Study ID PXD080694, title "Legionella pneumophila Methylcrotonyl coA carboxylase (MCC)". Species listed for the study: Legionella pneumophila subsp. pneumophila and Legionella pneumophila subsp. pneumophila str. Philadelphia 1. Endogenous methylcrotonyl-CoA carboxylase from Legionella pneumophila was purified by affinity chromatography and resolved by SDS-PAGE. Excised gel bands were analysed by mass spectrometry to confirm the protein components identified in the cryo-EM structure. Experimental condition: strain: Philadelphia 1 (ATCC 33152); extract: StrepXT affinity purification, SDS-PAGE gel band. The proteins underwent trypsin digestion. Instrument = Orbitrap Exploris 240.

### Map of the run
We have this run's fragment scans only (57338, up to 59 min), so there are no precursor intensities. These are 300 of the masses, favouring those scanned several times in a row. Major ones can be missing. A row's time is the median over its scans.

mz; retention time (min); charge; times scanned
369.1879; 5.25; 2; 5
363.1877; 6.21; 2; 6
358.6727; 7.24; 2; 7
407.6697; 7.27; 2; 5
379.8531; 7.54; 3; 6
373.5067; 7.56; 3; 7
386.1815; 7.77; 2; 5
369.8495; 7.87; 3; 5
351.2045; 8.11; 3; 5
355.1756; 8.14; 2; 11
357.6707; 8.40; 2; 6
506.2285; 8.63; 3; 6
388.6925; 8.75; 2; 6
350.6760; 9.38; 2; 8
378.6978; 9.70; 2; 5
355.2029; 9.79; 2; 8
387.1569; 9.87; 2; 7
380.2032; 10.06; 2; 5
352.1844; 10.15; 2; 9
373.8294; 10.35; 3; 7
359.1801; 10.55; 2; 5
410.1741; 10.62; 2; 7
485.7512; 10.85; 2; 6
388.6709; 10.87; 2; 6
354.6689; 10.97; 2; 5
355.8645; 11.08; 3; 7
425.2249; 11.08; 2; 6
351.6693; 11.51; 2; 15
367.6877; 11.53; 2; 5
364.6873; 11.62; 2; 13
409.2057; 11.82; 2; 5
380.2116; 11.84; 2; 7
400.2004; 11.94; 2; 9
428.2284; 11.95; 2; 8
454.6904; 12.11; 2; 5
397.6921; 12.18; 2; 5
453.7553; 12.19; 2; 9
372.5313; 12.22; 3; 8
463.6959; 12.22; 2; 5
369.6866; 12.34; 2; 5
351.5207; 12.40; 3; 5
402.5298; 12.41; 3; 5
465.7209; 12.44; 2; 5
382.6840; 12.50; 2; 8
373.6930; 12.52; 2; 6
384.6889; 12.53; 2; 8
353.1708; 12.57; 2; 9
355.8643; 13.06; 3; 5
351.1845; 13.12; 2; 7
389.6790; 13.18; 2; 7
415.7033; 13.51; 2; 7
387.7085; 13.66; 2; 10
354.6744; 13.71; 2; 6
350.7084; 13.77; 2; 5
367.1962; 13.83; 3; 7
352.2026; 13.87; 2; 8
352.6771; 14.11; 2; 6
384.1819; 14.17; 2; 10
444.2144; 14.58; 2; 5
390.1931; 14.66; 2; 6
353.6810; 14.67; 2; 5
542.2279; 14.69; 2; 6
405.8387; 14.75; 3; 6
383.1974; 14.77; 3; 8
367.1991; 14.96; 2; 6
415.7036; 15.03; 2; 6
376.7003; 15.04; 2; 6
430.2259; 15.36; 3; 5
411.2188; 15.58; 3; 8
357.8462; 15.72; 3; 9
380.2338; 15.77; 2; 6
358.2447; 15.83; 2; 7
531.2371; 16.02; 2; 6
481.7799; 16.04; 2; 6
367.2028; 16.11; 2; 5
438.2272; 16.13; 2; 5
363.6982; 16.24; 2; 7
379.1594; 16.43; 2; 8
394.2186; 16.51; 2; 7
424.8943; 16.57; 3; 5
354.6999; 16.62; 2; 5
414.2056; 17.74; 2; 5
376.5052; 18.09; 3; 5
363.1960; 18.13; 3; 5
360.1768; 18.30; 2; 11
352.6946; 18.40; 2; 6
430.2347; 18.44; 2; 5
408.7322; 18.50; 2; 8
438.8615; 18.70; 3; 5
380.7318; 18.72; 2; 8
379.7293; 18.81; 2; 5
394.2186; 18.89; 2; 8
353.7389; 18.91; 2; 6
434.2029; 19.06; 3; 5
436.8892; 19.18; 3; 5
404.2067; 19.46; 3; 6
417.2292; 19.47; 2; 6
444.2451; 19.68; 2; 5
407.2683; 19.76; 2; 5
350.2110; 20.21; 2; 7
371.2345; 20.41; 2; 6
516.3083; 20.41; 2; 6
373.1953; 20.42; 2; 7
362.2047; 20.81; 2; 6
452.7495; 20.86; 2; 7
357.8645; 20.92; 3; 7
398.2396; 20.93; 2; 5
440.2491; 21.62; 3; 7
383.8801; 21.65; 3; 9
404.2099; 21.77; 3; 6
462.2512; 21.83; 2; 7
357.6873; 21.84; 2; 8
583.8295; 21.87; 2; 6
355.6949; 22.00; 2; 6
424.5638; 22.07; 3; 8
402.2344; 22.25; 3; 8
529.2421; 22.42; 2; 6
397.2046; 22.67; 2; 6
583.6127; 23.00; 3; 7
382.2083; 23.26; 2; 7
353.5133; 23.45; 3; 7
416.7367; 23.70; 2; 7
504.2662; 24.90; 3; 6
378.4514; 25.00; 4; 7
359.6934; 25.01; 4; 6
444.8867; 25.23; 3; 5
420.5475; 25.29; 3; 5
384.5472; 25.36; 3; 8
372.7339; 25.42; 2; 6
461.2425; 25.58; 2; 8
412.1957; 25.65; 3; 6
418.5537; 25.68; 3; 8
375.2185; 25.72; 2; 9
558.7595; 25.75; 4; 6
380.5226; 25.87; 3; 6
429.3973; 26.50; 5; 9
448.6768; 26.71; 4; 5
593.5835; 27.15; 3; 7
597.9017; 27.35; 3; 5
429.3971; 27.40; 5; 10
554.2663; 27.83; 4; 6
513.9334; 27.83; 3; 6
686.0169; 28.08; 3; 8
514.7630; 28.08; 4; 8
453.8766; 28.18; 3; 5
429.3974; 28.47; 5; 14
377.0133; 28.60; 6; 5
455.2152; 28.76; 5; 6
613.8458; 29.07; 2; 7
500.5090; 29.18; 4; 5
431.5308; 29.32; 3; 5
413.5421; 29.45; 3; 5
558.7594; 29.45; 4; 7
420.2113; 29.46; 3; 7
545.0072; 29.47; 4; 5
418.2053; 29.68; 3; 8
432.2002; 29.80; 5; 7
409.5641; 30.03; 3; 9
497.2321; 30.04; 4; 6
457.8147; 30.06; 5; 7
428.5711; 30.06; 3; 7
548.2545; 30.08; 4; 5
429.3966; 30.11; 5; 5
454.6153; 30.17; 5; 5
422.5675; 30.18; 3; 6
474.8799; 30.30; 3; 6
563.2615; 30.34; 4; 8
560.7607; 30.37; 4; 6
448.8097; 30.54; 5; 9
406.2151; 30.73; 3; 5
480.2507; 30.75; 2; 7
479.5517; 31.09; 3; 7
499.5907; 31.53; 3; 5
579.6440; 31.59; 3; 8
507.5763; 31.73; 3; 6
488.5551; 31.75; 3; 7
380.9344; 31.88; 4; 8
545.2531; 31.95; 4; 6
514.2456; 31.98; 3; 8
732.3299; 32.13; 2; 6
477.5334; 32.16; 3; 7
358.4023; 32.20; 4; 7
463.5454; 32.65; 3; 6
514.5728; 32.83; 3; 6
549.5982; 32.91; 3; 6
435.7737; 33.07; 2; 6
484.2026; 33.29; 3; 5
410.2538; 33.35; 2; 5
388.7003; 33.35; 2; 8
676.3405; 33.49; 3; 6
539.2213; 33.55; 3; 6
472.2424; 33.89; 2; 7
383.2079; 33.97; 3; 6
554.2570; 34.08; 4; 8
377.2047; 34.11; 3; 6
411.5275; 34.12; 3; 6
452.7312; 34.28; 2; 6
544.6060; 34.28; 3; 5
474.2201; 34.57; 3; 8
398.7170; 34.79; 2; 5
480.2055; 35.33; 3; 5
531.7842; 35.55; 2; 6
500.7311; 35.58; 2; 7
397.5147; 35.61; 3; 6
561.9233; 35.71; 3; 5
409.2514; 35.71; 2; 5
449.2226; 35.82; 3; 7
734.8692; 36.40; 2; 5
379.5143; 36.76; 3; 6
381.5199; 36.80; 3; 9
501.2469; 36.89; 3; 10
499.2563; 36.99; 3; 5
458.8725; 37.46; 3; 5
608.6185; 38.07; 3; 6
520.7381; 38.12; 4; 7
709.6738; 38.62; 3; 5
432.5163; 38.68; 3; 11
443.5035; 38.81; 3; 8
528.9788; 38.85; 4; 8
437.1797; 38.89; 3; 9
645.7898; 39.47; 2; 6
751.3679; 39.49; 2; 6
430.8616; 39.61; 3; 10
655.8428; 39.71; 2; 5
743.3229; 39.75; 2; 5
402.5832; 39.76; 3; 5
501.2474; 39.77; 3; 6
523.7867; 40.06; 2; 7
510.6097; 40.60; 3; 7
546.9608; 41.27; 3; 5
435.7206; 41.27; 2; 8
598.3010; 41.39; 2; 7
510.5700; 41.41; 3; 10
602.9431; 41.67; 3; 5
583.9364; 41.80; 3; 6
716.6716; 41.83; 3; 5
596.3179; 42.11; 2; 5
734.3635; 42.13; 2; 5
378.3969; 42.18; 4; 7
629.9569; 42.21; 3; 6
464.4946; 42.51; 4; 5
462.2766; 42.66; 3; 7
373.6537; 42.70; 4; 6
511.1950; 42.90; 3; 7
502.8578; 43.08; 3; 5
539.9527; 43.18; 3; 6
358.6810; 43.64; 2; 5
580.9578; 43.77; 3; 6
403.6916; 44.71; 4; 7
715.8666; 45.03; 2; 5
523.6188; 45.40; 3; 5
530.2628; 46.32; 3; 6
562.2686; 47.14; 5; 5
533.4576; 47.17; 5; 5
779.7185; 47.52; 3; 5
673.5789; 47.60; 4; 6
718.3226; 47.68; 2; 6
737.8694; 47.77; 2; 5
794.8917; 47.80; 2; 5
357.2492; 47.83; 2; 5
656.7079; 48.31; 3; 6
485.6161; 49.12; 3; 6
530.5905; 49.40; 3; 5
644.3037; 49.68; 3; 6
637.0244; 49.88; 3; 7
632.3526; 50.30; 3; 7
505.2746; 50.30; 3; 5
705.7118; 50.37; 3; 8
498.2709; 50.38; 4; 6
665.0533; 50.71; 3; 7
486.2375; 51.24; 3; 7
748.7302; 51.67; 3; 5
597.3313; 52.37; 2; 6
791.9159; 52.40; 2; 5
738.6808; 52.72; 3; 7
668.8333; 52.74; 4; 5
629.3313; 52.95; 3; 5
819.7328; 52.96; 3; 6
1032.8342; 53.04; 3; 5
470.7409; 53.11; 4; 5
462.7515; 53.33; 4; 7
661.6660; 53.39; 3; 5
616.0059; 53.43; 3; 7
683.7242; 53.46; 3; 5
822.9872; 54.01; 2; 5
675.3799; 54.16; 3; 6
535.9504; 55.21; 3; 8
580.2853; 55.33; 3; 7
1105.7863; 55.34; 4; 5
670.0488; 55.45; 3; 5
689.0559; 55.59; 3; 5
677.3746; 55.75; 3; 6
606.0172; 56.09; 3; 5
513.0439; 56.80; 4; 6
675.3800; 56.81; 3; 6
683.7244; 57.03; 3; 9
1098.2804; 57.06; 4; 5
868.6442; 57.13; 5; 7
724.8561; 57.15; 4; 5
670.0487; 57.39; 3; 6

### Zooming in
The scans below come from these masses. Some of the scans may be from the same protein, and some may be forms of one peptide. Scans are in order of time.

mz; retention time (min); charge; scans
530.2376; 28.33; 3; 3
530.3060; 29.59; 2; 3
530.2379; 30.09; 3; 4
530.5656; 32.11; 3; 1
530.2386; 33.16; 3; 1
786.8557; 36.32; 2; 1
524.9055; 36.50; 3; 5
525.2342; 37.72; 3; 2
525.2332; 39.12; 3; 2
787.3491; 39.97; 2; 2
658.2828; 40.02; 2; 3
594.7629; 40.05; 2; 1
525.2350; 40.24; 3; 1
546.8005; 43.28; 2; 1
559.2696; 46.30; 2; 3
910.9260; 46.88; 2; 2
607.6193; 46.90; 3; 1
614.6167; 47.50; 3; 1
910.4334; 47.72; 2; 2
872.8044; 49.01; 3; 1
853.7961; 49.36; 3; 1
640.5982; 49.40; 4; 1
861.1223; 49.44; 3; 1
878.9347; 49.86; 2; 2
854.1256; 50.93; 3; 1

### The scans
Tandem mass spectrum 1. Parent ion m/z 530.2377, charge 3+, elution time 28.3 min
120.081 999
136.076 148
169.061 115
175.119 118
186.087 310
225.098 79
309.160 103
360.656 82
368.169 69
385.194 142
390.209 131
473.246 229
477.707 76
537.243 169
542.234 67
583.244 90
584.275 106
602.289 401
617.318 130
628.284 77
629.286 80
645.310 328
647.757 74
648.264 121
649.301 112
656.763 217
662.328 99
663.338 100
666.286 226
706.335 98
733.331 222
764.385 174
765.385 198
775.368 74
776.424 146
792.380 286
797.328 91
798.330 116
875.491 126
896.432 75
What each peak is: 175.12 is y1 +R, 390.21 is y3 +NT, 537.24 is y4 +M(ox), 666.29 is y5 +E, 797.33 is y6 +M, 385.19 is b3 +NNR, 645.31 is b5 +PY, 792.38 is b6 +F, 473.25 is y4-CH4SO, 602.29 is y5-CH4SO, 733.33 is y6-CH4SO, 368.17 is b3-NH3, 628.28 is b5-NH3, 617.32 is a5, 764.39 is a6, 120.08 is imm F, 136.08 is imm Y
Shortlist:
1. NNRPYFMEM(ox)NTR (99%)

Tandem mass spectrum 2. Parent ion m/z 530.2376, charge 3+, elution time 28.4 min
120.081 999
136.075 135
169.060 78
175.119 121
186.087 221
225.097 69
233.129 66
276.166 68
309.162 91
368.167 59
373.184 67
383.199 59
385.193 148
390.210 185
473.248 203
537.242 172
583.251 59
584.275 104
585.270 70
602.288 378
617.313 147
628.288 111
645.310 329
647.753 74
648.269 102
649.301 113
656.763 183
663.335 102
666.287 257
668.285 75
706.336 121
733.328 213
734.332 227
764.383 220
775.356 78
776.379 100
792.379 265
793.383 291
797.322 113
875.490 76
Same precursor as scan 1 and at about the same time. Recurring here: that scan's b3, b5, b6, y1, y3, y4, y5 and y6.
What each peak is: 175.12 is y1 +R, 276.17 is y2 +T, 390.21 is y3 +N, 537.24 is y4 +M(ox), 666.29 is y5 +E, 797.32 is y6 +M, 385.19 is b3 +NNR, 645.31 is b5 +PY, 792.38 is b6 +F, 373.18 is y3-NH3, 473.25 is y4-CH4SO, 602.29 is y5-CH4SO, 733.33 is y6-CH4SO, 368.17 is b3-NH3, 628.29 is b5-NH3, 775.36 is b6-NH3, 617.31 is a5, 764.38 is a6, 120.08 is imm F, 136.08 is imm Y
Shortlist:
1. NNRPYFMEM(ox)NTR (99%)

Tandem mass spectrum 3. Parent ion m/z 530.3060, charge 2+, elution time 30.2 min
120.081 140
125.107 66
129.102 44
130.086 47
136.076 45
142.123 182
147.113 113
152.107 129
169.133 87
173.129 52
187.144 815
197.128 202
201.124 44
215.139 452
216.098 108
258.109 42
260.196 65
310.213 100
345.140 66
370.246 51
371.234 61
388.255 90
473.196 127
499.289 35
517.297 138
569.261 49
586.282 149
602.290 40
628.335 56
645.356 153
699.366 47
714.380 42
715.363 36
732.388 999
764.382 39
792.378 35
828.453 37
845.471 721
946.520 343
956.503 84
What each peak is: 147.11 is y1 +K, 260.20 is y2 +I, 388.26 is y3 +Q, 517.30 is y4 +E, 645.36 is y5 +Q, 732.39 is y6 +S, 845.47 is y7 +I, 946.52 is y8 +T, 215.14 is b2 +LT, 129.10 is y1-H2O, 130.09 is y1-NH3, 370.25 is y3-H2O, 499.29 is y4-H2O, 628.34 is y5-NH3, 714.38 is y6-H2O, 715.36 is y6-NH3, 828.45 is y7-NH3, 197.13 is b2-H2O, 310.21 is b3-H2O, 187.14 is a2, 173.13 is IS-CO internal, 201.12 is IS internal, 216.10 is SQ internal, 258.11 is QE internal, 345.14 is SQE internal, 473.20 is SQEQ internal
Shortlist:
1. LTISQEQIK (99%)

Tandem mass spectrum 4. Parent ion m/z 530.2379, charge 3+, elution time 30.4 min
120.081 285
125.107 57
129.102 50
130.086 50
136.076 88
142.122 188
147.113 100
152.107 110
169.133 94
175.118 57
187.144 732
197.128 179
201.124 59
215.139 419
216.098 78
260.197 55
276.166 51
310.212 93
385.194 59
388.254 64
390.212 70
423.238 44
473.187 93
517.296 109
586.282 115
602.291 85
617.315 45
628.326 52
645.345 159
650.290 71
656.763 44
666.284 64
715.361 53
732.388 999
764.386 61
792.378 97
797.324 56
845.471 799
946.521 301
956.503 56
The same precursor as scan 1, but 2 min later. A modification may sit on another residue here, which would move the fragments between the two sites. Recurring here: that scan's b3, b6, y1, y3 and y6.
What each peak is: 175.12 is y1 +R, 276.17 is y2 +T, 390.21 is y3 +N, 650.29 is y5 +EM, 797.32 is y6 +M(ox), 385.19 is b3 +NNR, 792.38 is b6 +PYF, 764.39 is a6, 120.08 is imm F, 136.08 is imm Y
Shortlist:
1. NNRPYFM(ox)EMNTR (60%)
2. NNRPYFMEM(ox)NTR (30%)
Positional isomers that this scan does not fully resolve.
Further peaks fit a co-eluting peptide: LTISQEQIK, 2+, precursor 530.31. Ions: 147.11 is y1, 215.14 is b2, 260.20 is y2, 388.25 is y3, 517.30 is y4, 732.39 is y6, 845.47 is y7, 946.52 is y8

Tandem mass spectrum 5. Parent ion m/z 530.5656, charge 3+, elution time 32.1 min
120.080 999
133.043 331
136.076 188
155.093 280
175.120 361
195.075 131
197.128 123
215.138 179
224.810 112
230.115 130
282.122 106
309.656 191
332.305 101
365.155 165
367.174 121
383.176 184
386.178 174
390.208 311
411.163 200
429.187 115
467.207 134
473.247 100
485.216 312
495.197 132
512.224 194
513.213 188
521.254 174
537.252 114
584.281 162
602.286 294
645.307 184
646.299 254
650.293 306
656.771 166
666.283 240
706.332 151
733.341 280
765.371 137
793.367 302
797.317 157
What each peak is: 175.12 is y1 +R, 390.21 is y3 +NT, 521.25 is y4 +M, 650.29 is y5 +E, 797.32 is y6 +M(ox), 386.18 is b3 +N(deam)NR, 646.30 is b5 +PY, 793.37 is b6 +F, 765.37 is a6, 120.08 is imm F, 136.08 is imm Y
Shortlist:
1. N(deam)NRPYFM(ox)EMNTR (45%)
2. N(deam)NRPYFMEM(ox)NTR (25%)
3. NN(deam)RPYFM(ox)EMNTR (25%)
Positional isomers that this scan does not fully resolve.

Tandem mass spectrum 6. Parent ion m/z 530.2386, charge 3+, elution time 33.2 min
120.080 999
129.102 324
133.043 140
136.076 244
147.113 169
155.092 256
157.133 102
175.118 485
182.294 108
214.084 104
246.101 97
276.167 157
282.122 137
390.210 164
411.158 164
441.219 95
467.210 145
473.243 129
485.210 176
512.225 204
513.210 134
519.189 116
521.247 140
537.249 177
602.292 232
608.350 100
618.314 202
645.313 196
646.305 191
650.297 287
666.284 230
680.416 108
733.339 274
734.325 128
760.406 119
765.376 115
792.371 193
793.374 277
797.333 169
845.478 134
What each peak is: 175.12 is y1 +R, 276.17 is y2 +T, 390.21 is y3 +N, 521.25 is y4 +M, 650.30 is y5 +E, 797.33 is y6 +M(ox), 645.31 is b5, 792.37 is b6 +F, 120.08 is imm F, 136.08 is imm Y
Shortlist:
1. NNRPYFM(ox)EMNTR (50%)
2. NNRPYFMEM(ox)NTR (50%)
Positional isomers that this scan does not fully resolve.

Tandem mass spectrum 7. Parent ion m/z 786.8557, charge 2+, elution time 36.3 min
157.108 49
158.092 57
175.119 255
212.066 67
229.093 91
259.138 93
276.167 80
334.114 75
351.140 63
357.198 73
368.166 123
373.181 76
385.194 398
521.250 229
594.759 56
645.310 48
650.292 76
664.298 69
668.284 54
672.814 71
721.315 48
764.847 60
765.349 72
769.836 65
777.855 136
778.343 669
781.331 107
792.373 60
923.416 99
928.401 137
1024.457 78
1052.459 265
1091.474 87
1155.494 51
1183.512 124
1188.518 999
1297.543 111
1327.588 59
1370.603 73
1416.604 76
Compared with scan 2, this peptide measures about 15.99 Da lighter. Shared peaks include that scan's b3, b5, b6, y1 and y2. Shifted by that mass: that scan's y4 to 521.25, y5 to 650.29, y6 to 781.33.
What each peak is: 175.12 is y1 +R, 276.17 is y2 +T, 521.25 is y4 +MN, 650.29 is y5 +E, 781.33 is y6 +M, 928.40 is y7 +F, 1091.47 is y8 +Y, 1188.52 is y9 +P, 594.76 is y9++, 672.81 is y10++ +R, 229.09 is b2 +NN, 385.19 is b3 +R, 645.31 is b5 +PY, 792.37 is b6 +F, 923.42 is b7 +M, 1052.46 is b8 +E, 1183.51 is b9 +M, 1297.54 is b10 +N, 157.11 is y1-H2O, 158.09 is y1-NH3, 259.14 is y2-NH3, 373.18 is y3-NH3, 1327.59 is y10-NH3, 664.30 is y10-NH3++, 721.32 is y11-NH3++, 212.07 is b2-NH3, 368.17 is b3-NH3, 357.20 is a3, 777.86 is prec-H2O++, 778.34 is prec-NH3++
Shortlist:
1. NNRPYFMEMNTR (99%)

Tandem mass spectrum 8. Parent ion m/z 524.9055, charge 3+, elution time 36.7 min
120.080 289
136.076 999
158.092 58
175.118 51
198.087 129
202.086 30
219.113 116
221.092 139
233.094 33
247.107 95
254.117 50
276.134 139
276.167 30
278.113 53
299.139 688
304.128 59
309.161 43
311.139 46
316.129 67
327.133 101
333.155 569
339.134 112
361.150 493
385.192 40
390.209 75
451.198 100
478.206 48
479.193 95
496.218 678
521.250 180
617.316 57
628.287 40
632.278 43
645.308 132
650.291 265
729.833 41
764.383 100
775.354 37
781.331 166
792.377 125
Same neutral mass as scan 7, at another charge and at about the same time. Recurring here: that scan's b3, b5, b6, y1, y2, y4, y5 and y6.
What each peak is: 175.12 is y1 +R, 276.17 is y2 +T, 390.21 is y3 +N, 521.25 is y4 +M, 650.29 is y5 +E, 781.33 is y6 +M, 729.83 is y11++, 385.19 is b3 +NNR, 645.31 is b5 +PY, 792.38 is b6 +F, 158.09 is y1-NH3, 632.28 is y5-H2O, 628.29 is b5-NH3, 775.35 is b6-NH3, 617.32 is a5, 764.38 is a6, 120.08 is imm F, 136.08 is imm Y
Shortlist:
1. NNRPYFMEMNTR (99%)

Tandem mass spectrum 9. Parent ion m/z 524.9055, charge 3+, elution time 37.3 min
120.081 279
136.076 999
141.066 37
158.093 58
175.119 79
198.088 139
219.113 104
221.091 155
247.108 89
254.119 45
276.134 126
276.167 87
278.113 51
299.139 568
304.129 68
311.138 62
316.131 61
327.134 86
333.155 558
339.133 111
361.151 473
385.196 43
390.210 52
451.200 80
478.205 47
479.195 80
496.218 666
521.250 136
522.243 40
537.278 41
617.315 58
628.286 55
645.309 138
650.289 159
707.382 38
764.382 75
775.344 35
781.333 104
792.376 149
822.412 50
The same precursor as scan 8. Recurring here: scan 8's b5, b6, y1, y2, y3, y4, y5 and y6.
What each peak is: 175.12 is y1 +R, 276.17 is y2 +T, 390.21 is y3 +N, 521.25 is y4 +M, 650.29 is y5 +E, 781.33 is y6 +M, 385.20 is b3 +NNR, 645.31 is b5 +PY, 792.38 is b6 +F, 158.09 is y1-NH3, 628.29 is b5-NH3, 617.32 is a5, 764.38 is a6, 120.08 is imm F, 136.08 is imm Y
Shortlist:
1. NNRPYFMEMNTR (99%)

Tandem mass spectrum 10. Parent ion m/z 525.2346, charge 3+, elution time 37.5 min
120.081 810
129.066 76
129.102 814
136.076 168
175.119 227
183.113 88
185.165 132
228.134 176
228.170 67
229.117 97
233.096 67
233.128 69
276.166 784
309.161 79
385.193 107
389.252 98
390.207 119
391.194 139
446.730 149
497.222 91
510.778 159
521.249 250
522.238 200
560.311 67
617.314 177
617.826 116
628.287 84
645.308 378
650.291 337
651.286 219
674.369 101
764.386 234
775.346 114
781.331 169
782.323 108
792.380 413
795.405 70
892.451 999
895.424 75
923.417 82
Relative to scan 7, this peptide measures about 0.99 Da heavier. Shared peaks include scan 7's b3, b5, b6, b7, y1 and y2. Moved by the same mass: that scan's y4 to 522.24, y5 to 651.29, y6 to 782.32.
What each peak is: 175.12 is y1 +R, 276.17 is y2 +T, 391.19 is y3 +N(deam), 522.24 is y4 +M, 651.29 is y5 +E, 782.32 is y6 +M, 385.19 is b3 +NNR, 645.31 is b5 +PY, 792.38 is b6 +F, 923.42 is b7 +M, 628.29 is b5-NH3, 775.35 is b6-NH3, 617.31 is a5, 764.39 is a6, 895.42 is a7, 120.08 is imm F, 136.08 is imm Y
Shortlist:
1. NNRPYFMEMN(deam)TR (98%)

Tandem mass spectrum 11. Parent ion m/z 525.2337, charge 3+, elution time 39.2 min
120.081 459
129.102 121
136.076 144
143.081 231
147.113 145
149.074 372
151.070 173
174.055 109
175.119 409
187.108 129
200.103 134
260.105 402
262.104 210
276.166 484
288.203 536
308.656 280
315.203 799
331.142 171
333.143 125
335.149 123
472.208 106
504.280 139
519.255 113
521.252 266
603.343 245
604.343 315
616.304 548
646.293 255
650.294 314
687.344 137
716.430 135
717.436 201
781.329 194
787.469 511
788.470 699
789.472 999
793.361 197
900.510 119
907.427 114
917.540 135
Relative to scan 7, the neutral mass is about 0.98 Da heavier. Recurring here: that scan's y1, y2, y4, y5 and y6. Moved by the same mass: that scan's b5 to 646.29, b6 to 793.36.
What each peak is: 175.12 is y1 +R, 276.17 is y2 +T, 521.25 is y4 +MN, 650.29 is y5 +E, 781.33 is y6 +M, 646.29 is b5, 793.36 is b6 +F, 120.08 is imm F, 136.08 is imm Y
Shortlist:
1. N(deam)NRPYFMEMNTR (70%)
2. NN(deam)RPYFMEMNTR (25%)
Positional isomers that this scan does not fully resolve.

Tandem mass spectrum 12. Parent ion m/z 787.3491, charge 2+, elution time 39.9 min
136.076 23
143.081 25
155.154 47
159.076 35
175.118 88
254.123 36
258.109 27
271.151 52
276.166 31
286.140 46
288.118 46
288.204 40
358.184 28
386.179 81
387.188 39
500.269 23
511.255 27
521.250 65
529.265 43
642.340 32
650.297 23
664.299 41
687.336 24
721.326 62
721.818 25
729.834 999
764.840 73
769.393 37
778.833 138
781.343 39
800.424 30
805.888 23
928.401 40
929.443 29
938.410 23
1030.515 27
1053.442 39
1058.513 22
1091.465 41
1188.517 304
Relative to scan 7, the neutral mass is about 0.99 Da heavier. The peaks in common include that scan's y1, y2, y4, y5, y6, y7, y8 and y9. Moved by the same mass: that scan's b3 to 386.18, b8 to 1053.44.
What each peak is: 175.12 is y1 +R, 276.17 is y2 +T, 521.25 is y4 +MN, 650.30 is y5 +E, 781.34 is y6 +M, 928.40 is y7 +F, 1091.47 is y8 +Y, 1188.52 is y9 +P, 729.83 is y11++ +NR, 386.18 is b3 +N(deam)NR, 1053.44 is b8, 664.30 is y10-NH3++, 721.33 is y11-NH3++, 358.18 is a3, 778.83 is prec-NH3++, 271.15 is NR internal, 136.08 is imm Y
Shortlist:
1. N(deam)NRPYFMEMNTR (99%)

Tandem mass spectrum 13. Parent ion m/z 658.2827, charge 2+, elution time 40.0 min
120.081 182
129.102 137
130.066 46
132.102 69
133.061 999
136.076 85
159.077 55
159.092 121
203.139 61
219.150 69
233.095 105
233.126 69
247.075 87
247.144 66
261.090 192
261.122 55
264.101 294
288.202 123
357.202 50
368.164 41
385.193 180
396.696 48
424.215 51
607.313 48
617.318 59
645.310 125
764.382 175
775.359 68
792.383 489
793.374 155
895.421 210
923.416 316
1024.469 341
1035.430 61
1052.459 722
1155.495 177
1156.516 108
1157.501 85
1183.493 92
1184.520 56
Relative to scan 8, the neutral mass is about 257.14 Da lighter. Shared peaks include that scan's b3, b5 and b6. Moved by the same mass: scan 8's y3 to 133.06 (y1 here), y4 to 264.10 (y2 here).
What each peak is: 133.06 is y1 +N, 264.10 is y2 +M, 385.19 is b3 +NNR, 645.31 is b5 +PY, 792.38 is b6 +F, 396.70 is b6++, 923.42 is b7 +M, 1052.46 is b8 +E, 1183.49 is b9 +M, 247.08 is y2-NH3, 368.16 is b3-NH3, 775.36 is b6-NH3, 1035.43 is b8-NH3, 357.20 is a3, 617.32 is a5, 764.38 is a6, 895.42 is a7, 1024.47 is a8, 233.10 is ME-CO internal, 233.13 is PY-CO internal, 261.09 is ME internal, 261.12 is PY internal, 120.08 is imm F, 136.08 is imm Y
Shortlist:
1. NNRPYFMEMN (99%)

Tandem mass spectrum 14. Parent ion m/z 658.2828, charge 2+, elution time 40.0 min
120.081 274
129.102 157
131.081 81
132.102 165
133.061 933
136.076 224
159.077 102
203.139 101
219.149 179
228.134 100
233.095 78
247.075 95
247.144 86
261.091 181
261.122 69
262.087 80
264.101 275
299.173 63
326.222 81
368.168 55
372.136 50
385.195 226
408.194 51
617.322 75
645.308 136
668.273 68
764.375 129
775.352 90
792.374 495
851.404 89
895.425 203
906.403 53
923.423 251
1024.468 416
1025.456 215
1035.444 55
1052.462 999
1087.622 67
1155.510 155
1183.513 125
Same precursor as scan 13 and at about the same time. The peaks in common include scan 13's b3, b5, b6, b7, b8, b9, y1 and y2.
What each peak is: 133.06 is y1 +N, 264.10 is y2 +M, 385.20 is b3 +NNR, 645.31 is b5 +PY, 792.37 is b6 +F, 923.42 is b7 +M, 1052.46 is b8 +E, 1183.51 is b9 +M, 247.08 is y2-NH3, 368.17 is b3-NH3, 775.35 is b6-NH3, 906.40 is b7-NH3, 1035.44 is b8-NH3, 895.43 is a7, 1024.47 is a8, 1155.51 is a9, 233.10 is ME-CO internal, 261.09 is ME internal, 261.12 is PY internal, 408.19 is PYF internal, 668.27 is PYFME internal, 120.08 is imm F, 136.08 is imm Y
Shortlist:
1. NNRPYFMEMN (99%)

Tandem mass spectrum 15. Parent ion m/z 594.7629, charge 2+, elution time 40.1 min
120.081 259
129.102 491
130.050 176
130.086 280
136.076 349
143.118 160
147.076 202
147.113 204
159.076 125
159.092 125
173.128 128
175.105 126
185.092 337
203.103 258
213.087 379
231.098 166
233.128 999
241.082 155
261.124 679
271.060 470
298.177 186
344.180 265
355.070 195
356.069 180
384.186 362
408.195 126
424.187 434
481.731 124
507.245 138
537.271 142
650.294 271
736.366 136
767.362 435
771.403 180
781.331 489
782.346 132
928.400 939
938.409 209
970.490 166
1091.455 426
Compared with scan 8, the neutral mass is about 384.18 Da lighter. Shared peaks include scan 8's y5 and y6. Moved by the same mass: scan 8's b5 to 261.12 (b2 here), b6 to 408.20 (b3 here).
What each peak is: 650.29 is y5, 781.33 is y6 +M, 928.40 is y7 +F, 1091.46 is y8 +Y, 261.12 is b2 +PY, 408.20 is b3 +F, 233.13 is a2, 120.08 is imm F, 136.08 is imm Y
Shortlist:
1. PYFMEMNTR (98%)

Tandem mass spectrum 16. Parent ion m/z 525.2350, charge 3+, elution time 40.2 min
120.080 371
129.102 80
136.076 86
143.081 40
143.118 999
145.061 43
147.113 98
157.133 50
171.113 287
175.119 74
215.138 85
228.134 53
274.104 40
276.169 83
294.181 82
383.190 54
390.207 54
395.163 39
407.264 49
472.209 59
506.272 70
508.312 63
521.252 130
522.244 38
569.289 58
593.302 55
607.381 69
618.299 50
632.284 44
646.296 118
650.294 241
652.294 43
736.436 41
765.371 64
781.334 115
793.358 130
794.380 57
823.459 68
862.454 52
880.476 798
Same neutral mass as scan 12, at another charge and at about the same time. Shared peaks include that scan's y1, y2, y4, y5 and y6.
What each peak is: 175.12 is y1 +R, 276.17 is y2 +T, 390.21 is y3 +N, 521.25 is y4 +M, 650.29 is y5 +E, 781.33 is y6 +M, 646.30 is b5, 793.36 is b6 +F, 632.28 is y5-H2O, 618.30 is a5, 765.37 is a6, 120.08 is imm F, 136.08 is imm Y
Shortlist:
1. N(deam)NRPYFMEMNTR (70%)
2. NN(deam)RPYFMEMNTR (30%)
Positional isomers that this scan does not fully resolve.

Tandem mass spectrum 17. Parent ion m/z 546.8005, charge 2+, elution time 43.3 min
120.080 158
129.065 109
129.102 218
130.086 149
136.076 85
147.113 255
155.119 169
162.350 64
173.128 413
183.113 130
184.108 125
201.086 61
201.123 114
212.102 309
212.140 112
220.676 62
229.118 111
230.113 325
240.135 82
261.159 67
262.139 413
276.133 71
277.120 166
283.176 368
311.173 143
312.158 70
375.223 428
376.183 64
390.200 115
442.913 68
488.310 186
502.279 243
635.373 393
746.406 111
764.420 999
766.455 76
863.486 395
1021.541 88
What each peak is: 147.11 is y1 +K, 262.14 is y2 +D, 375.22 is y3 +L, 488.31 is y4 +I, 635.37 is y5 +F, 764.42 is y6 +E, 863.49 is y7 +V, 1021.54 is y9 +GT, 129.07 is b2 +AG, 230.11 is b3 +T, 129.10 is y1-H2O, 130.09 is y1-NH3, 746.41 is y6-H2O, 502.28 is y9-H2O++, 212.10 is b3-H2O, 311.17 is b4-H2O, 173.13 is TV-CO internal, 183.11 is TV-H2O internal, 201.12 is TV internal, 229.12 is VE internal, 261.16 is FI internal, 277.12 is EF internal, 390.20 is EFI internal, 120.08 is imm F
Shortlist:
1. AGTVEFILDK (99%)

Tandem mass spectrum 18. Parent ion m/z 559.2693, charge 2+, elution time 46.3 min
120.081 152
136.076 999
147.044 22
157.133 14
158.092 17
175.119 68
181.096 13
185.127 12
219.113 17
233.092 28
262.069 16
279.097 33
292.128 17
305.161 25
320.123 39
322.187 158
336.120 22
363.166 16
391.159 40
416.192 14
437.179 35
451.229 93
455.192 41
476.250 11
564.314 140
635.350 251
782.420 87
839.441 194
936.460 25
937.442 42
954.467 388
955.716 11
What each peak is: 175.12 is y1 +R, 322.19 is y2 +F, 451.23 is y3 +E, 564.31 is y4 +I, 635.35 is y5 +A, 782.42 is y6 +F, 839.44 is y7 +G, 954.47 is y8 +N(deam), 279.10 is b2 +YN(deam), 336.12 is b3 +G, 158.09 is y1-NH3, 305.16 is y2-NH3, 936.46 is y8-H2O, 937.44 is y8-NH3, 262.07 is b2-NH3, 157.13 is AI-CO internal, 185.13 is AI internal, 219.11 is FA internal, 320.12 is N(deam)GF internal, 391.16 is N(deam)GFA internal, 120.08 is imm F, 136.08 is imm Y
Shortlist:
1. YN(deam)GFAIEFR (99%)

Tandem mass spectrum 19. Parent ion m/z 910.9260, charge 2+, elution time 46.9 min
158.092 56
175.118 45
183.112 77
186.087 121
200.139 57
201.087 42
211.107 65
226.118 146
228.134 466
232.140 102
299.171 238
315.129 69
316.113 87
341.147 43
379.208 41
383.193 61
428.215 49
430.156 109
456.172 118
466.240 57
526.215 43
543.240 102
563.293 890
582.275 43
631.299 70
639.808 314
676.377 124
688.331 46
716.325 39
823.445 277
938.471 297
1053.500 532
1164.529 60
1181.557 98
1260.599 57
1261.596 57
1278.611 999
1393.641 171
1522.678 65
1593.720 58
What each peak is: 175.12 is y1 +R, 232.14 is y2 +G, 379.21 is y3 +F, 466.24 is y4 +S, 563.29 is y5 +P, 676.38 is y6 +L, 823.45 is y7 +F, 938.47 is y8 +D, 1053.50 is y9 +N(deam), 1181.56 is y10 +Q, 1278.61 is y11 +P, 639.81 is y11++, 1393.64 is y12 +D, 1522.68 is y13 +E, 1593.72 is y14 +A, 228.13 is b2 +IN, 299.17 is b3 +A, 428.22 is b4 +E, 543.24 is b5 +D, 158.09 is y1-NH3, 1164.53 is y10-NH3, 582.28 is y10-H2O++, 1260.60 is y11-H2O, 631.30 is y11-NH3++, 211.11 is b2-NH3, 526.22 is b5-NH3, 200.14 is a2, 186.09 is NA internal, 201.09 is AE internal, 226.12 is PQ internal, 315.13 is NAE internal, 316.11 is AED internal, 341.15 is DPQ internal, 430.16 is NAED internal, 456.17 is DPQN(deam) internal, 716.33 is PQN(deam)DFL internal, 1261.60 is y11-H2O isotope
Shortlist:
1. INAEDPQN(deam)DFLPSFGR (98%)

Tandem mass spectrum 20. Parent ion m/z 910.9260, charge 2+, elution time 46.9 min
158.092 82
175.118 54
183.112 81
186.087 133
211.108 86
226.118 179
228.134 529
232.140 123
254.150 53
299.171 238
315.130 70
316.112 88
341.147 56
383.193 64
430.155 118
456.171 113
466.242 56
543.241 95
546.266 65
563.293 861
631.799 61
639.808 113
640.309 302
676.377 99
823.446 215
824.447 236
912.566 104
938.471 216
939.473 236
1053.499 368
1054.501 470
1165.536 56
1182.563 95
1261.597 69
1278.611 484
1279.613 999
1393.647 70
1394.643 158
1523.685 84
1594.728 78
Same precursor as scan 19 and at about the same time. The peaks in common include scan 19's y5, y6, y7, y8, y9, y11, y11++ and y12.
What each peak is: 175.12 is y1 +R, 232.14 is y2 +G, 466.24 is y4 +SF, 563.29 is y5 +P, 676.38 is y6 +L, 823.45 is y7 +F, 938.47 is y8 +D, 1053.50 is y9 +N(deam), 1278.61 is y11 +PQ, 639.81 is y11++, 1393.65 is y12 +D, 228.13 is b2 +IN, 299.17 is b3 +A, 543.24 is b5 +ED, 158.09 is y1-NH3, 546.27 is y5-NH3, 211.11 is b2-NH3, 186.09 is NA internal, 226.12 is PQ internal, 315.13 is NAE internal, 316.11 is AED internal, 341.15 is DPQ internal, 430.16 is NAED internal, 456.17 is DPQN(deam) internal, 939.47 is y8 isotope, 1054.50 is y9 isotope
Shortlist:
1. INAEDPQN(deam)DFLPSFGR (98%)

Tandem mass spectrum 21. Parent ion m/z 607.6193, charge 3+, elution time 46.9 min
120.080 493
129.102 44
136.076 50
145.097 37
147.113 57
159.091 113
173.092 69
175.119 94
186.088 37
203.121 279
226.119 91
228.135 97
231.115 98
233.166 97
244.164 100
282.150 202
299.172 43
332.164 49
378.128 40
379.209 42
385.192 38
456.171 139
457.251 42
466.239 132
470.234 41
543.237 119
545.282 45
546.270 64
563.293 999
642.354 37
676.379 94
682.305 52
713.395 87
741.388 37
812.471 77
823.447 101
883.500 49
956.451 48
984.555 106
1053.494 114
Same neutral mass as scan 19, at another charge and at about the same time. Shared peaks include that scan's b5, y1, y3, y4, y5, y6, y7 and y9.
What each peak is: 175.12 is y1 +R, 379.21 is y3 +FG, 466.24 is y4 +S, 563.29 is y5 +P, 282.15 is y5++, 676.38 is y6 +L, 823.45 is y7 +F, 1053.49 is y9 +N(deam)D, 228.14 is b2 +IN, 299.17 is b3 +A, 543.24 is b5 +ED, 545.28 is y5-H2O, 546.27 is y5-NH3, 186.09 is NA internal, 226.12 is PQ internal, 378.13 is N(deam)DF internal, 456.17 is DPQN(deam) internal, 120.08 is imm F
Shortlist:
1. INAEDPQN(deam)DFLPSFGR (90%)

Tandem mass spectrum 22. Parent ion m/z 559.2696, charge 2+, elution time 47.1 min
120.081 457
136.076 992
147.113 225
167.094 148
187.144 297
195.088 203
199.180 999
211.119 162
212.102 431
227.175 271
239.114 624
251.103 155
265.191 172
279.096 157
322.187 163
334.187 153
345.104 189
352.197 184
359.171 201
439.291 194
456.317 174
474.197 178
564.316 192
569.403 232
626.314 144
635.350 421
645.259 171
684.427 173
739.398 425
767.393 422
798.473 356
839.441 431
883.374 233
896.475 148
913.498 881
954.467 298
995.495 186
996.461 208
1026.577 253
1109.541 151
The same precursor as scan 18. The peaks in common include that scan's b2, y2, y4, y5, y7 and y8.
What each peak is: 322.19 is y2 +FR, 564.32 is y4 +IE, 635.35 is y5 +A, 839.44 is y7 +GF, 954.47 is y8 +N(deam), 279.10 is b2 +YN(deam), 251.10 is a2, 120.08 is imm F, 136.08 is imm Y
Shortlist:
1. YN(deam)GFAIEFR (99%)

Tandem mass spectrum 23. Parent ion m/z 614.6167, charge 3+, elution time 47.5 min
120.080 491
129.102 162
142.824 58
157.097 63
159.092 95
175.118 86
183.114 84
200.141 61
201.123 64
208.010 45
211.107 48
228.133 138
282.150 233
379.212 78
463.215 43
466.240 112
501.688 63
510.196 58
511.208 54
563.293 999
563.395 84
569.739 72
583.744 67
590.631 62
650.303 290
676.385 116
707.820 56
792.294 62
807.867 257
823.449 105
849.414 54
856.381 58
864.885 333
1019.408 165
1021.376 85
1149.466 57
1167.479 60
Against scan 19, this peptide measures about 20.99 Da heavier. The peaks in common include that scan's b2, y1, y3, y4, y5, y6 and y7. Moved by the same mass, divided by the ion's charge: scan 19's y11++ to 650.30.
What each peak is: 175.12 is y1 +R, 379.21 is y3 +FG, 466.24 is y4 +S, 563.29 is y5 +P, 282.15 is y5++, 676.39 is y6 +L, 823.45 is y7 +F, 650.30 is y11++, 707.82 is y12++ +D, 807.87 is y14++ +AE, 864.89 is y15++ +N, 228.13 is b2 +IN, 1019.41 is b9, 856.38 is y15-NH3++, 211.11 is b2-NH3, 1149.47 is b10-NH3, 200.14 is a2, 120.08 is imm F
Shortlist:
1. INAEDPQNDFLPSFGR + a sodium ion in place of a proton (+21.982 Da) (site open) (90%)

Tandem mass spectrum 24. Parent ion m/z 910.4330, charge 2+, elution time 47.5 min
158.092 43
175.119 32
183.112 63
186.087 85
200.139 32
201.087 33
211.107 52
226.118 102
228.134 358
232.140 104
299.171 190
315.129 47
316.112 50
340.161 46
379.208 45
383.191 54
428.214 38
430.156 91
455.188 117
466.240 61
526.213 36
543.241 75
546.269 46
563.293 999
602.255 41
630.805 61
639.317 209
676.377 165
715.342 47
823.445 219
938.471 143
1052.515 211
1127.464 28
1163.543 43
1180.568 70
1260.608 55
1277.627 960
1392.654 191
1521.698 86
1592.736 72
Relative to scan 21, the neutral mass is about 0.98 Da lighter. The peaks in common include scan 21's b3, b5, y1, y3, y4, y5, y6 and y7. Moved by the same mass: scan 21's y9 to 1052.52.
What each peak is: 175.12 is y1 +R, 232.14 is y2 +G, 379.21 is y3 +F, 466.24 is y4 +S, 563.29 is y5 +P, 676.38 is y6 +L, 823.45 is y7 +F, 938.47 is y8 +D, 1052.52 is y9 +N, 1180.57 is y10 +Q, 1277.63 is y11 +P, 639.32 is y11++, 1392.65 is y12 +D, 1521.70 is y13 +E, 1592.74 is y14 +A, 228.13 is b2 +IN, 299.17 is b3 +A, 428.21 is b4 +E, 543.24 is b5 +D, 158.09 is y1-NH3, 546.27 is y5-NH3, 1163.54 is y10-NH3, 1260.61 is y11-NH3, 630.81 is y11-NH3++, 211.11 is b2-NH3, 526.21 is b5-NH3, 1127.46 is b10-NH3, 200.14 is a2, 186.09 is NA internal, 201.09 is AE internal, 226.12 is PQ internal, 315.13 is NAE internal, 316.11 is AED internal, 340.16 is PQN internal, 430.16 is NAED internal, 455.19 is DPQN internal, 602.26 is PQNDF internal, 715.34 is PQNDFL internal
Shortlist:
1. INAEDPQNDFLPSFGR (99%)

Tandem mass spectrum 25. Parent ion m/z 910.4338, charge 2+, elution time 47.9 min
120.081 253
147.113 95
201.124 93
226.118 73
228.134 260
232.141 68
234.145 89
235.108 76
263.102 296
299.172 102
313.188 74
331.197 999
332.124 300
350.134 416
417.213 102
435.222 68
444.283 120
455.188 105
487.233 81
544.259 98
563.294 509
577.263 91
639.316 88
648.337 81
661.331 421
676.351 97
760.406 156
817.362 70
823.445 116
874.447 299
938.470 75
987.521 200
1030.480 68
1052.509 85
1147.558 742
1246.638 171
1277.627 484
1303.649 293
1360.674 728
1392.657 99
Same precursor as scan 24 and at about the same time. Shared peaks include scan 24's y2, y5, y7, y8, y9, y11, y11++ and y12.
What each peak is: 232.14 is y2 +GR, 563.29 is y5 +PSF, 823.45 is y7 +FL, 938.47 is y8 +D, 1052.51 is y9 +N, 1277.63 is y11 +PQ, 639.32 is y11++, 1392.66 is y12 +D, 228.13 is b2 +IN, 299.17 is b3 +A, 455.19 is DPQN internal, 120.08 is imm F
Shortlist:
1. INAEDPQNDFLPSFGR (99%)

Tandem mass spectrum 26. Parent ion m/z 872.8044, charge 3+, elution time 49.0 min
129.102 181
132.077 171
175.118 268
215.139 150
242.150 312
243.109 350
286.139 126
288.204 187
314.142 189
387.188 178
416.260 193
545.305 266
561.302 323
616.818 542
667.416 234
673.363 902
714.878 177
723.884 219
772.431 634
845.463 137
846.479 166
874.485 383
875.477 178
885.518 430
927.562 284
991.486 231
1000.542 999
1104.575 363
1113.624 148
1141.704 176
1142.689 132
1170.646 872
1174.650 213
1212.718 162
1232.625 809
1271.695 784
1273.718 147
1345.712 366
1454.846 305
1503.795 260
What each peak is: 175.12 is y1 +R, 288.20 is y2 +I, 416.26 is y3 +Q, 545.31 is y4 +E, 673.36 is y5 +Q, 772.43 is y6 +V, 885.52 is y7 +L, 1000.54 is y8 +D, 1113.62 is y9 +I, 1170.65 is y10 +G, 1271.70 is y11 +T, 242.15 is b2 +LQ, 874.49 is b7, 1104.58 is b9 +TE, 1232.63 is b10 +Q, 616.82 is b10++, 1345.71 is b11 +I, 723.88 is b12++ +T, 1503.80 is b13 +G, 714.88 is b12-H2O++, 846.48 is a7, 215.14 is IT internal, 286.14 is GID internal, 387.19 is TGID internal
Shortlist:
1. LQVEH(cam)PITEQITGIDLVQEQIR (45%)
2. LQVE(cam)HPITEQITGIDLVQEQIR (20%)
Positional isomers that this scan does not fully resolve.

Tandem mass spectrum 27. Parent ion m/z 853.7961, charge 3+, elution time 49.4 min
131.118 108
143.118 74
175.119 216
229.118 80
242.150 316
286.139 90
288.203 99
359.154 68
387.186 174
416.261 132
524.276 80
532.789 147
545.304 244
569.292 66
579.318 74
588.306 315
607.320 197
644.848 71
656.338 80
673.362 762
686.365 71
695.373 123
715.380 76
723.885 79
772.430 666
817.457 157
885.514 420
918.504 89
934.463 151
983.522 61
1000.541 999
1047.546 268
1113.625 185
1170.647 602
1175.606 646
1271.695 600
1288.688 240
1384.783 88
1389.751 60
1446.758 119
What each peak is: 175.12 is y1 +R, 288.20 is y2 +I, 416.26 is y3 +Q, 545.30 is y4 +E, 673.36 is y5 +Q, 772.43 is y6 +V, 885.51 is y7 +L, 1000.54 is y8 +D, 1113.63 is y9 +I, 1170.65 is y10 +G, 1271.70 is y11 +T, 1384.78 is y12 +I, 242.15 is b2 +LQ, 607.32 is b5 +VEH, 817.46 is b7 +PI, 918.50 is b8 +T, 1047.55 is b9 +E, 524.28 is b9++, 1175.61 is b10 +Q, 588.31 is b10++, 1288.69 is b11 +I, 644.85 is b11++, 695.37 is b12++ +T, 1446.76 is b13 +G, 723.89 is b13++, 656.34 is y5-NH3, 983.52 is y8-NH3, 686.37 is b6-H2O, 229.12 is VE internal, 286.14 is GID internal, 359.15 is TEQ internal, 387.19 is TGID internal, 569.29 is PITEQ internal
Shortlist:
1. LQVEHPITEQITGIDLVQEQIR (99%)

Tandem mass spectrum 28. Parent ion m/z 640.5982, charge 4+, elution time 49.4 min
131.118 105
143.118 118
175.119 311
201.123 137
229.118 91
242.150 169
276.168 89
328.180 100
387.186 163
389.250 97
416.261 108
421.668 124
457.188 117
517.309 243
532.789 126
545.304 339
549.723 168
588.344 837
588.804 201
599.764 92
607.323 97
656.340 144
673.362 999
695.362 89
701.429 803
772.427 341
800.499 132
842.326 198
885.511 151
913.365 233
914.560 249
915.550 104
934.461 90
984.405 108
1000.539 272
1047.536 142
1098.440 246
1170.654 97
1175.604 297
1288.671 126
Same neutral mass as scan 27, in a different charge state and at about the same time. Recurring here: that scan's y1, y3, y4, y5, y6, y7, y8 and y10.
What each peak is: 175.12 is y1 +R, 416.26 is y3 +QI, 545.30 is y4 +E, 673.36 is y5 +Q, 772.43 is y6 +V, 885.51 is y7 +L, 1000.54 is y8 +D, 1170.65 is y10 +GI, 242.15 is b2 +LQ, 607.32 is b5 +VEH, 1047.54 is b9, 1175.60 is b10 +Q, 1288.67 is b11 +I, 695.36 is b12++ +T, 656.34 is y5-NH3, 328.18 is y5-H2O++, 201.12 is VE-CO internal, 229.12 is VE internal, 387.19 is TGID internal
Shortlist:
1. LQVEHPITEQITGIDLVQEQIR (99%)

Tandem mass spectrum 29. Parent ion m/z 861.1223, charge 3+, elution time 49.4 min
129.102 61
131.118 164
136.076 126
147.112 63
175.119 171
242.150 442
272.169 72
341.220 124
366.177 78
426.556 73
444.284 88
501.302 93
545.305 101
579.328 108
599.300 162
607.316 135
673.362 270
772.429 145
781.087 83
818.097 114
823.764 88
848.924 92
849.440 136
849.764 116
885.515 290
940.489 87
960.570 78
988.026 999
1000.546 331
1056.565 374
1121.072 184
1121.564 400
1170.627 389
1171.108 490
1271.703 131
Compared with scan 27, this peptide measures about 21.98 Da heavier. Shared peaks include that scan's y1, y4, y5, y6, y7, y8, y10 and y11. Moved by the same mass, divided by the ion's charge: scan 27's b10++ to 599.30.
What each peak is: 175.12 is y1 +R, 545.31 is y4 +EQI, 673.36 is y5 +Q, 772.43 is y6 +V, 885.52 is y7 +L, 1000.55 is y8 +D, 1170.63 is y10 +GI, 1271.70 is y11 +T, 988.03 is y17++, 1056.57 is y18++ +H, 1121.07 is y19++ +E, 242.15 is b2 +LQ, 341.22 is b3 +V, 607.32 is b5 +EH, 599.30 is b10++, 848.92 is b15++, 579.33 is a5, 366.18 is VEH internal, 1121.56 is y19++ isotope
Shortlist:
1. LQVEHPITEQITGIDLVQEQIR plus a sodium ion in place of a proton (+21.982 Da), site not determined (90%)

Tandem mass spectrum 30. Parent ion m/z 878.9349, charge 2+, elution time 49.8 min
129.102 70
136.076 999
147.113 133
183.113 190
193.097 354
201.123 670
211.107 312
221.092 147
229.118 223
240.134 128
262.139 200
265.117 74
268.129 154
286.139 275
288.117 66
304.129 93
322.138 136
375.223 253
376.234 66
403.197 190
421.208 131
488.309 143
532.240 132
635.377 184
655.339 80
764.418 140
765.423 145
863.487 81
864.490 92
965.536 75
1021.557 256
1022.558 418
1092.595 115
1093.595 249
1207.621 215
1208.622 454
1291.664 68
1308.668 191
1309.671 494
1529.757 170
Compared with scan 17, the neutral mass is about 664.27 Da heavier. The peaks in common include that scan's y1, y2, y3, y4, y5, y6, y7 and y9.
What each peak is: 147.11 is y1 +K, 262.14 is y2 +D, 375.22 is y3 +L, 488.31 is y4 +I, 635.38 is y5 +F, 764.42 is y6 +E, 863.49 is y7 +V, 1021.56 is y9 +GT, 1092.60 is y10 +A, 1207.62 is y11 +N(deam), 1308.67 is y12 +T, 229.12 is b2 +EV, 286.14 is b3 +G, 129.10 is y1-H2O, 211.11 is b2-H2O, 268.13 is b3-H2O, 532.24 is b5-H2O, 201.12 is a2, 193.10 is GY-CO internal, 221.09 is GY internal, 265.12 is YT internal, 288.12 is TN(deam)A internal, 304.13 is GYT-H2O internal, 322.14 is GYT internal, 421.21 is VGYT internal, 136.08 is imm Y
Shortlist:
1. EVGYTN(deam)AGTVEFILDK (98%)

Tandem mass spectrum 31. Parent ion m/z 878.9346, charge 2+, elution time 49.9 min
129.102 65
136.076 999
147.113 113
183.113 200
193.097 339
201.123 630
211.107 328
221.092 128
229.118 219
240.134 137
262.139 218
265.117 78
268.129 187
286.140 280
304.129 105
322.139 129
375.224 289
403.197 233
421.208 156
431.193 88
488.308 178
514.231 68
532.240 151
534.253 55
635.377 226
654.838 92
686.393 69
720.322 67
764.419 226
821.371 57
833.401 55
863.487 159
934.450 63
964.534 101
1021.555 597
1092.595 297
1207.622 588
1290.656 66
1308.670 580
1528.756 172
The same precursor as scan 30 and at about the same time. Recurring here: that scan's y4, y5, y6, y7, y9, y10, y11 and y12.
What each peak is: 147.11 is y1 +K, 262.14 is y2 +D, 375.22 is y3 +L, 488.31 is y4 +I, 635.38 is y5 +F, 764.42 is y6 +E, 863.49 is y7 +V, 964.53 is y8 +T, 1021.56 is y9 +G, 1092.60 is y10 +A, 1207.62 is y11 +N(deam), 1308.67 is y12 +T, 654.84 is y12++, 1528.76 is y14 +GY, 229.12 is b2 +EV, 286.14 is b3 +G, 129.10 is y1-H2O, 1290.66 is y12-H2O, 211.11 is b2-H2O, 268.13 is b3-H2O, 431.19 is b4-H2O, 532.24 is b5-H2O, 201.12 is a2, 193.10 is GY-CO internal, 221.09 is GY internal, 265.12 is YT internal, 304.13 is GYT-H2O internal, 322.14 is GYT internal, 421.21 is VGYT internal, 136.08 is imm Y
Shortlist:
1. EVGYTN(deam)AGTVEFILDK (99%)

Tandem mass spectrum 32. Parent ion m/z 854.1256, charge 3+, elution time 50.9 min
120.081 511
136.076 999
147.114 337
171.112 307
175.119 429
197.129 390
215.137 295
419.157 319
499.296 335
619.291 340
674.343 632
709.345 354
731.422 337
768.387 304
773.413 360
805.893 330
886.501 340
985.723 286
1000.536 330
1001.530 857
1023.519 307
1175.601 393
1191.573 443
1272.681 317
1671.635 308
What each peak is: 175.12 is y1 +R, 674.34 is y5, 773.41 is y6 +V, 886.50 is y7 +L, 1001.53 is y8 +D, 1272.68 is y11 +TGI, 1175.60 is b10
Shortlist:
1. LQVEHPITEQITGIDLVQEQ(deam)IR (45%)
2. LQVEHPITEQITGIDLVQ(deam)EQIR (40%)
Positional isomers that this scan does not fully resolve.

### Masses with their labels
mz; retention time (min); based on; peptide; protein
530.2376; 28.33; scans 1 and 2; NNRPYFMEM(ox)NTR; Biotin carboxylase (Q5ZS55)
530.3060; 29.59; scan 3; LTISQEQIK; Biotin carboxylase (Q5ZS55)
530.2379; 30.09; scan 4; NNRPYFM(ox)EMNTR (site uncertain); Biotin carboxylase (Q5ZS55)
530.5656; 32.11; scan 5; N(deam)NRPYFM(ox)EMNTR (site uncertain); Biotin carboxylase (Q5ZS55)
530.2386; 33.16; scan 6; NNRPYFM(ox)EMNTR (site uncertain); Biotin carboxylase (Q5ZS55)
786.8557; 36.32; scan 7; NNRPYFMEMNTR; Biotin carboxylase (Q5ZS55)
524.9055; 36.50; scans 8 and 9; NNRPYFMEMNTR; Biotin carboxylase (Q5ZS55)
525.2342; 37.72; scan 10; NNRPYFMEMN(deam)TR; Biotin carboxylase (Q5ZS55)
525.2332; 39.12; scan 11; N(deam)NRPYFMEMNTR (site uncertain); Biotin carboxylase (Q5ZS55)
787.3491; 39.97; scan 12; N(deam)NRPYFMEMNTR; Biotin carboxylase (Q5ZS55)
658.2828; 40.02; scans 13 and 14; NNRPYFMEMN; Biotin carboxylase (Q5ZS55)
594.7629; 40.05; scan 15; PYFMEMNTR; Biotin carboxylase (Q5ZS55)
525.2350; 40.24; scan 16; N(deam)NRPYFMEMNTR (site uncertain); Biotin carboxylase (Q5ZS55)
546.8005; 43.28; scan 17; AGTVEFILDK; Biotin carboxylase (Q5ZS55)
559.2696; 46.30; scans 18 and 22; YN(deam)GFAIEFR; Biotin carboxylase (Q5ZS55)
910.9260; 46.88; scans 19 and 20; INAEDPQN(deam)DFLPSFGR; Biotin carboxylase (Q5ZS55)
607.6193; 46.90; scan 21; INAEDPQN(deam)DFLPSFGR; Biotin carboxylase (Q5ZS55)
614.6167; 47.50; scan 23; INAEDPQNDFLPSFGR, carrying a sodium ion in place of a proton (+21.982 Da) at an undetermined site; Biotin carboxylase (Q5ZS55)
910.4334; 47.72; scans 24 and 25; INAEDPQNDFLPSFGR; Biotin carboxylase (Q5ZS55)
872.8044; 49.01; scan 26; LQVEH(cam)PITEQITGIDLVQEQIR (only a guess); Biotin carboxylase (Q5ZS55), if the peptide is right
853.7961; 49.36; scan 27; LQVEHPITEQITGIDLVQEQIR; Biotin carboxylase (Q5ZS55)
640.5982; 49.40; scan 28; LQVEHPITEQITGIDLVQEQIR; Biotin carboxylase (Q5ZS55)
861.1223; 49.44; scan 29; LQVEHPITEQITGIDLVQEQIR and a sodium ion in place of a proton (+21.982 Da), position not fixed by the fragments; Biotin carboxylase (Q5ZS55)
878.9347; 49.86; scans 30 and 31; EVGYTN(deam)AGTVEFILDK; Biotin carboxylase (Q5ZS55)
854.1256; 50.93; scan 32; LQVEHPITEQITGIDLVQEQ(deam)IR (site uncertain); Biotin carboxylase (Q5ZS55)

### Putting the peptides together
- Scans 1, 2, 3, 4, 5, 6, 7, 8, 9, 10, 11, 12, 13, 14, 15, 16, 17, 18, 19, 20, 21, 22, 23, 24, 25, 27, 28, 29, 30, 31 and 32: 9 peptides of Biotin carboxylase (lpg2664, Q5ZS55). These scans cover residues 264-313 and 320-353 of its 471 residues. Scan 26 may belong here too.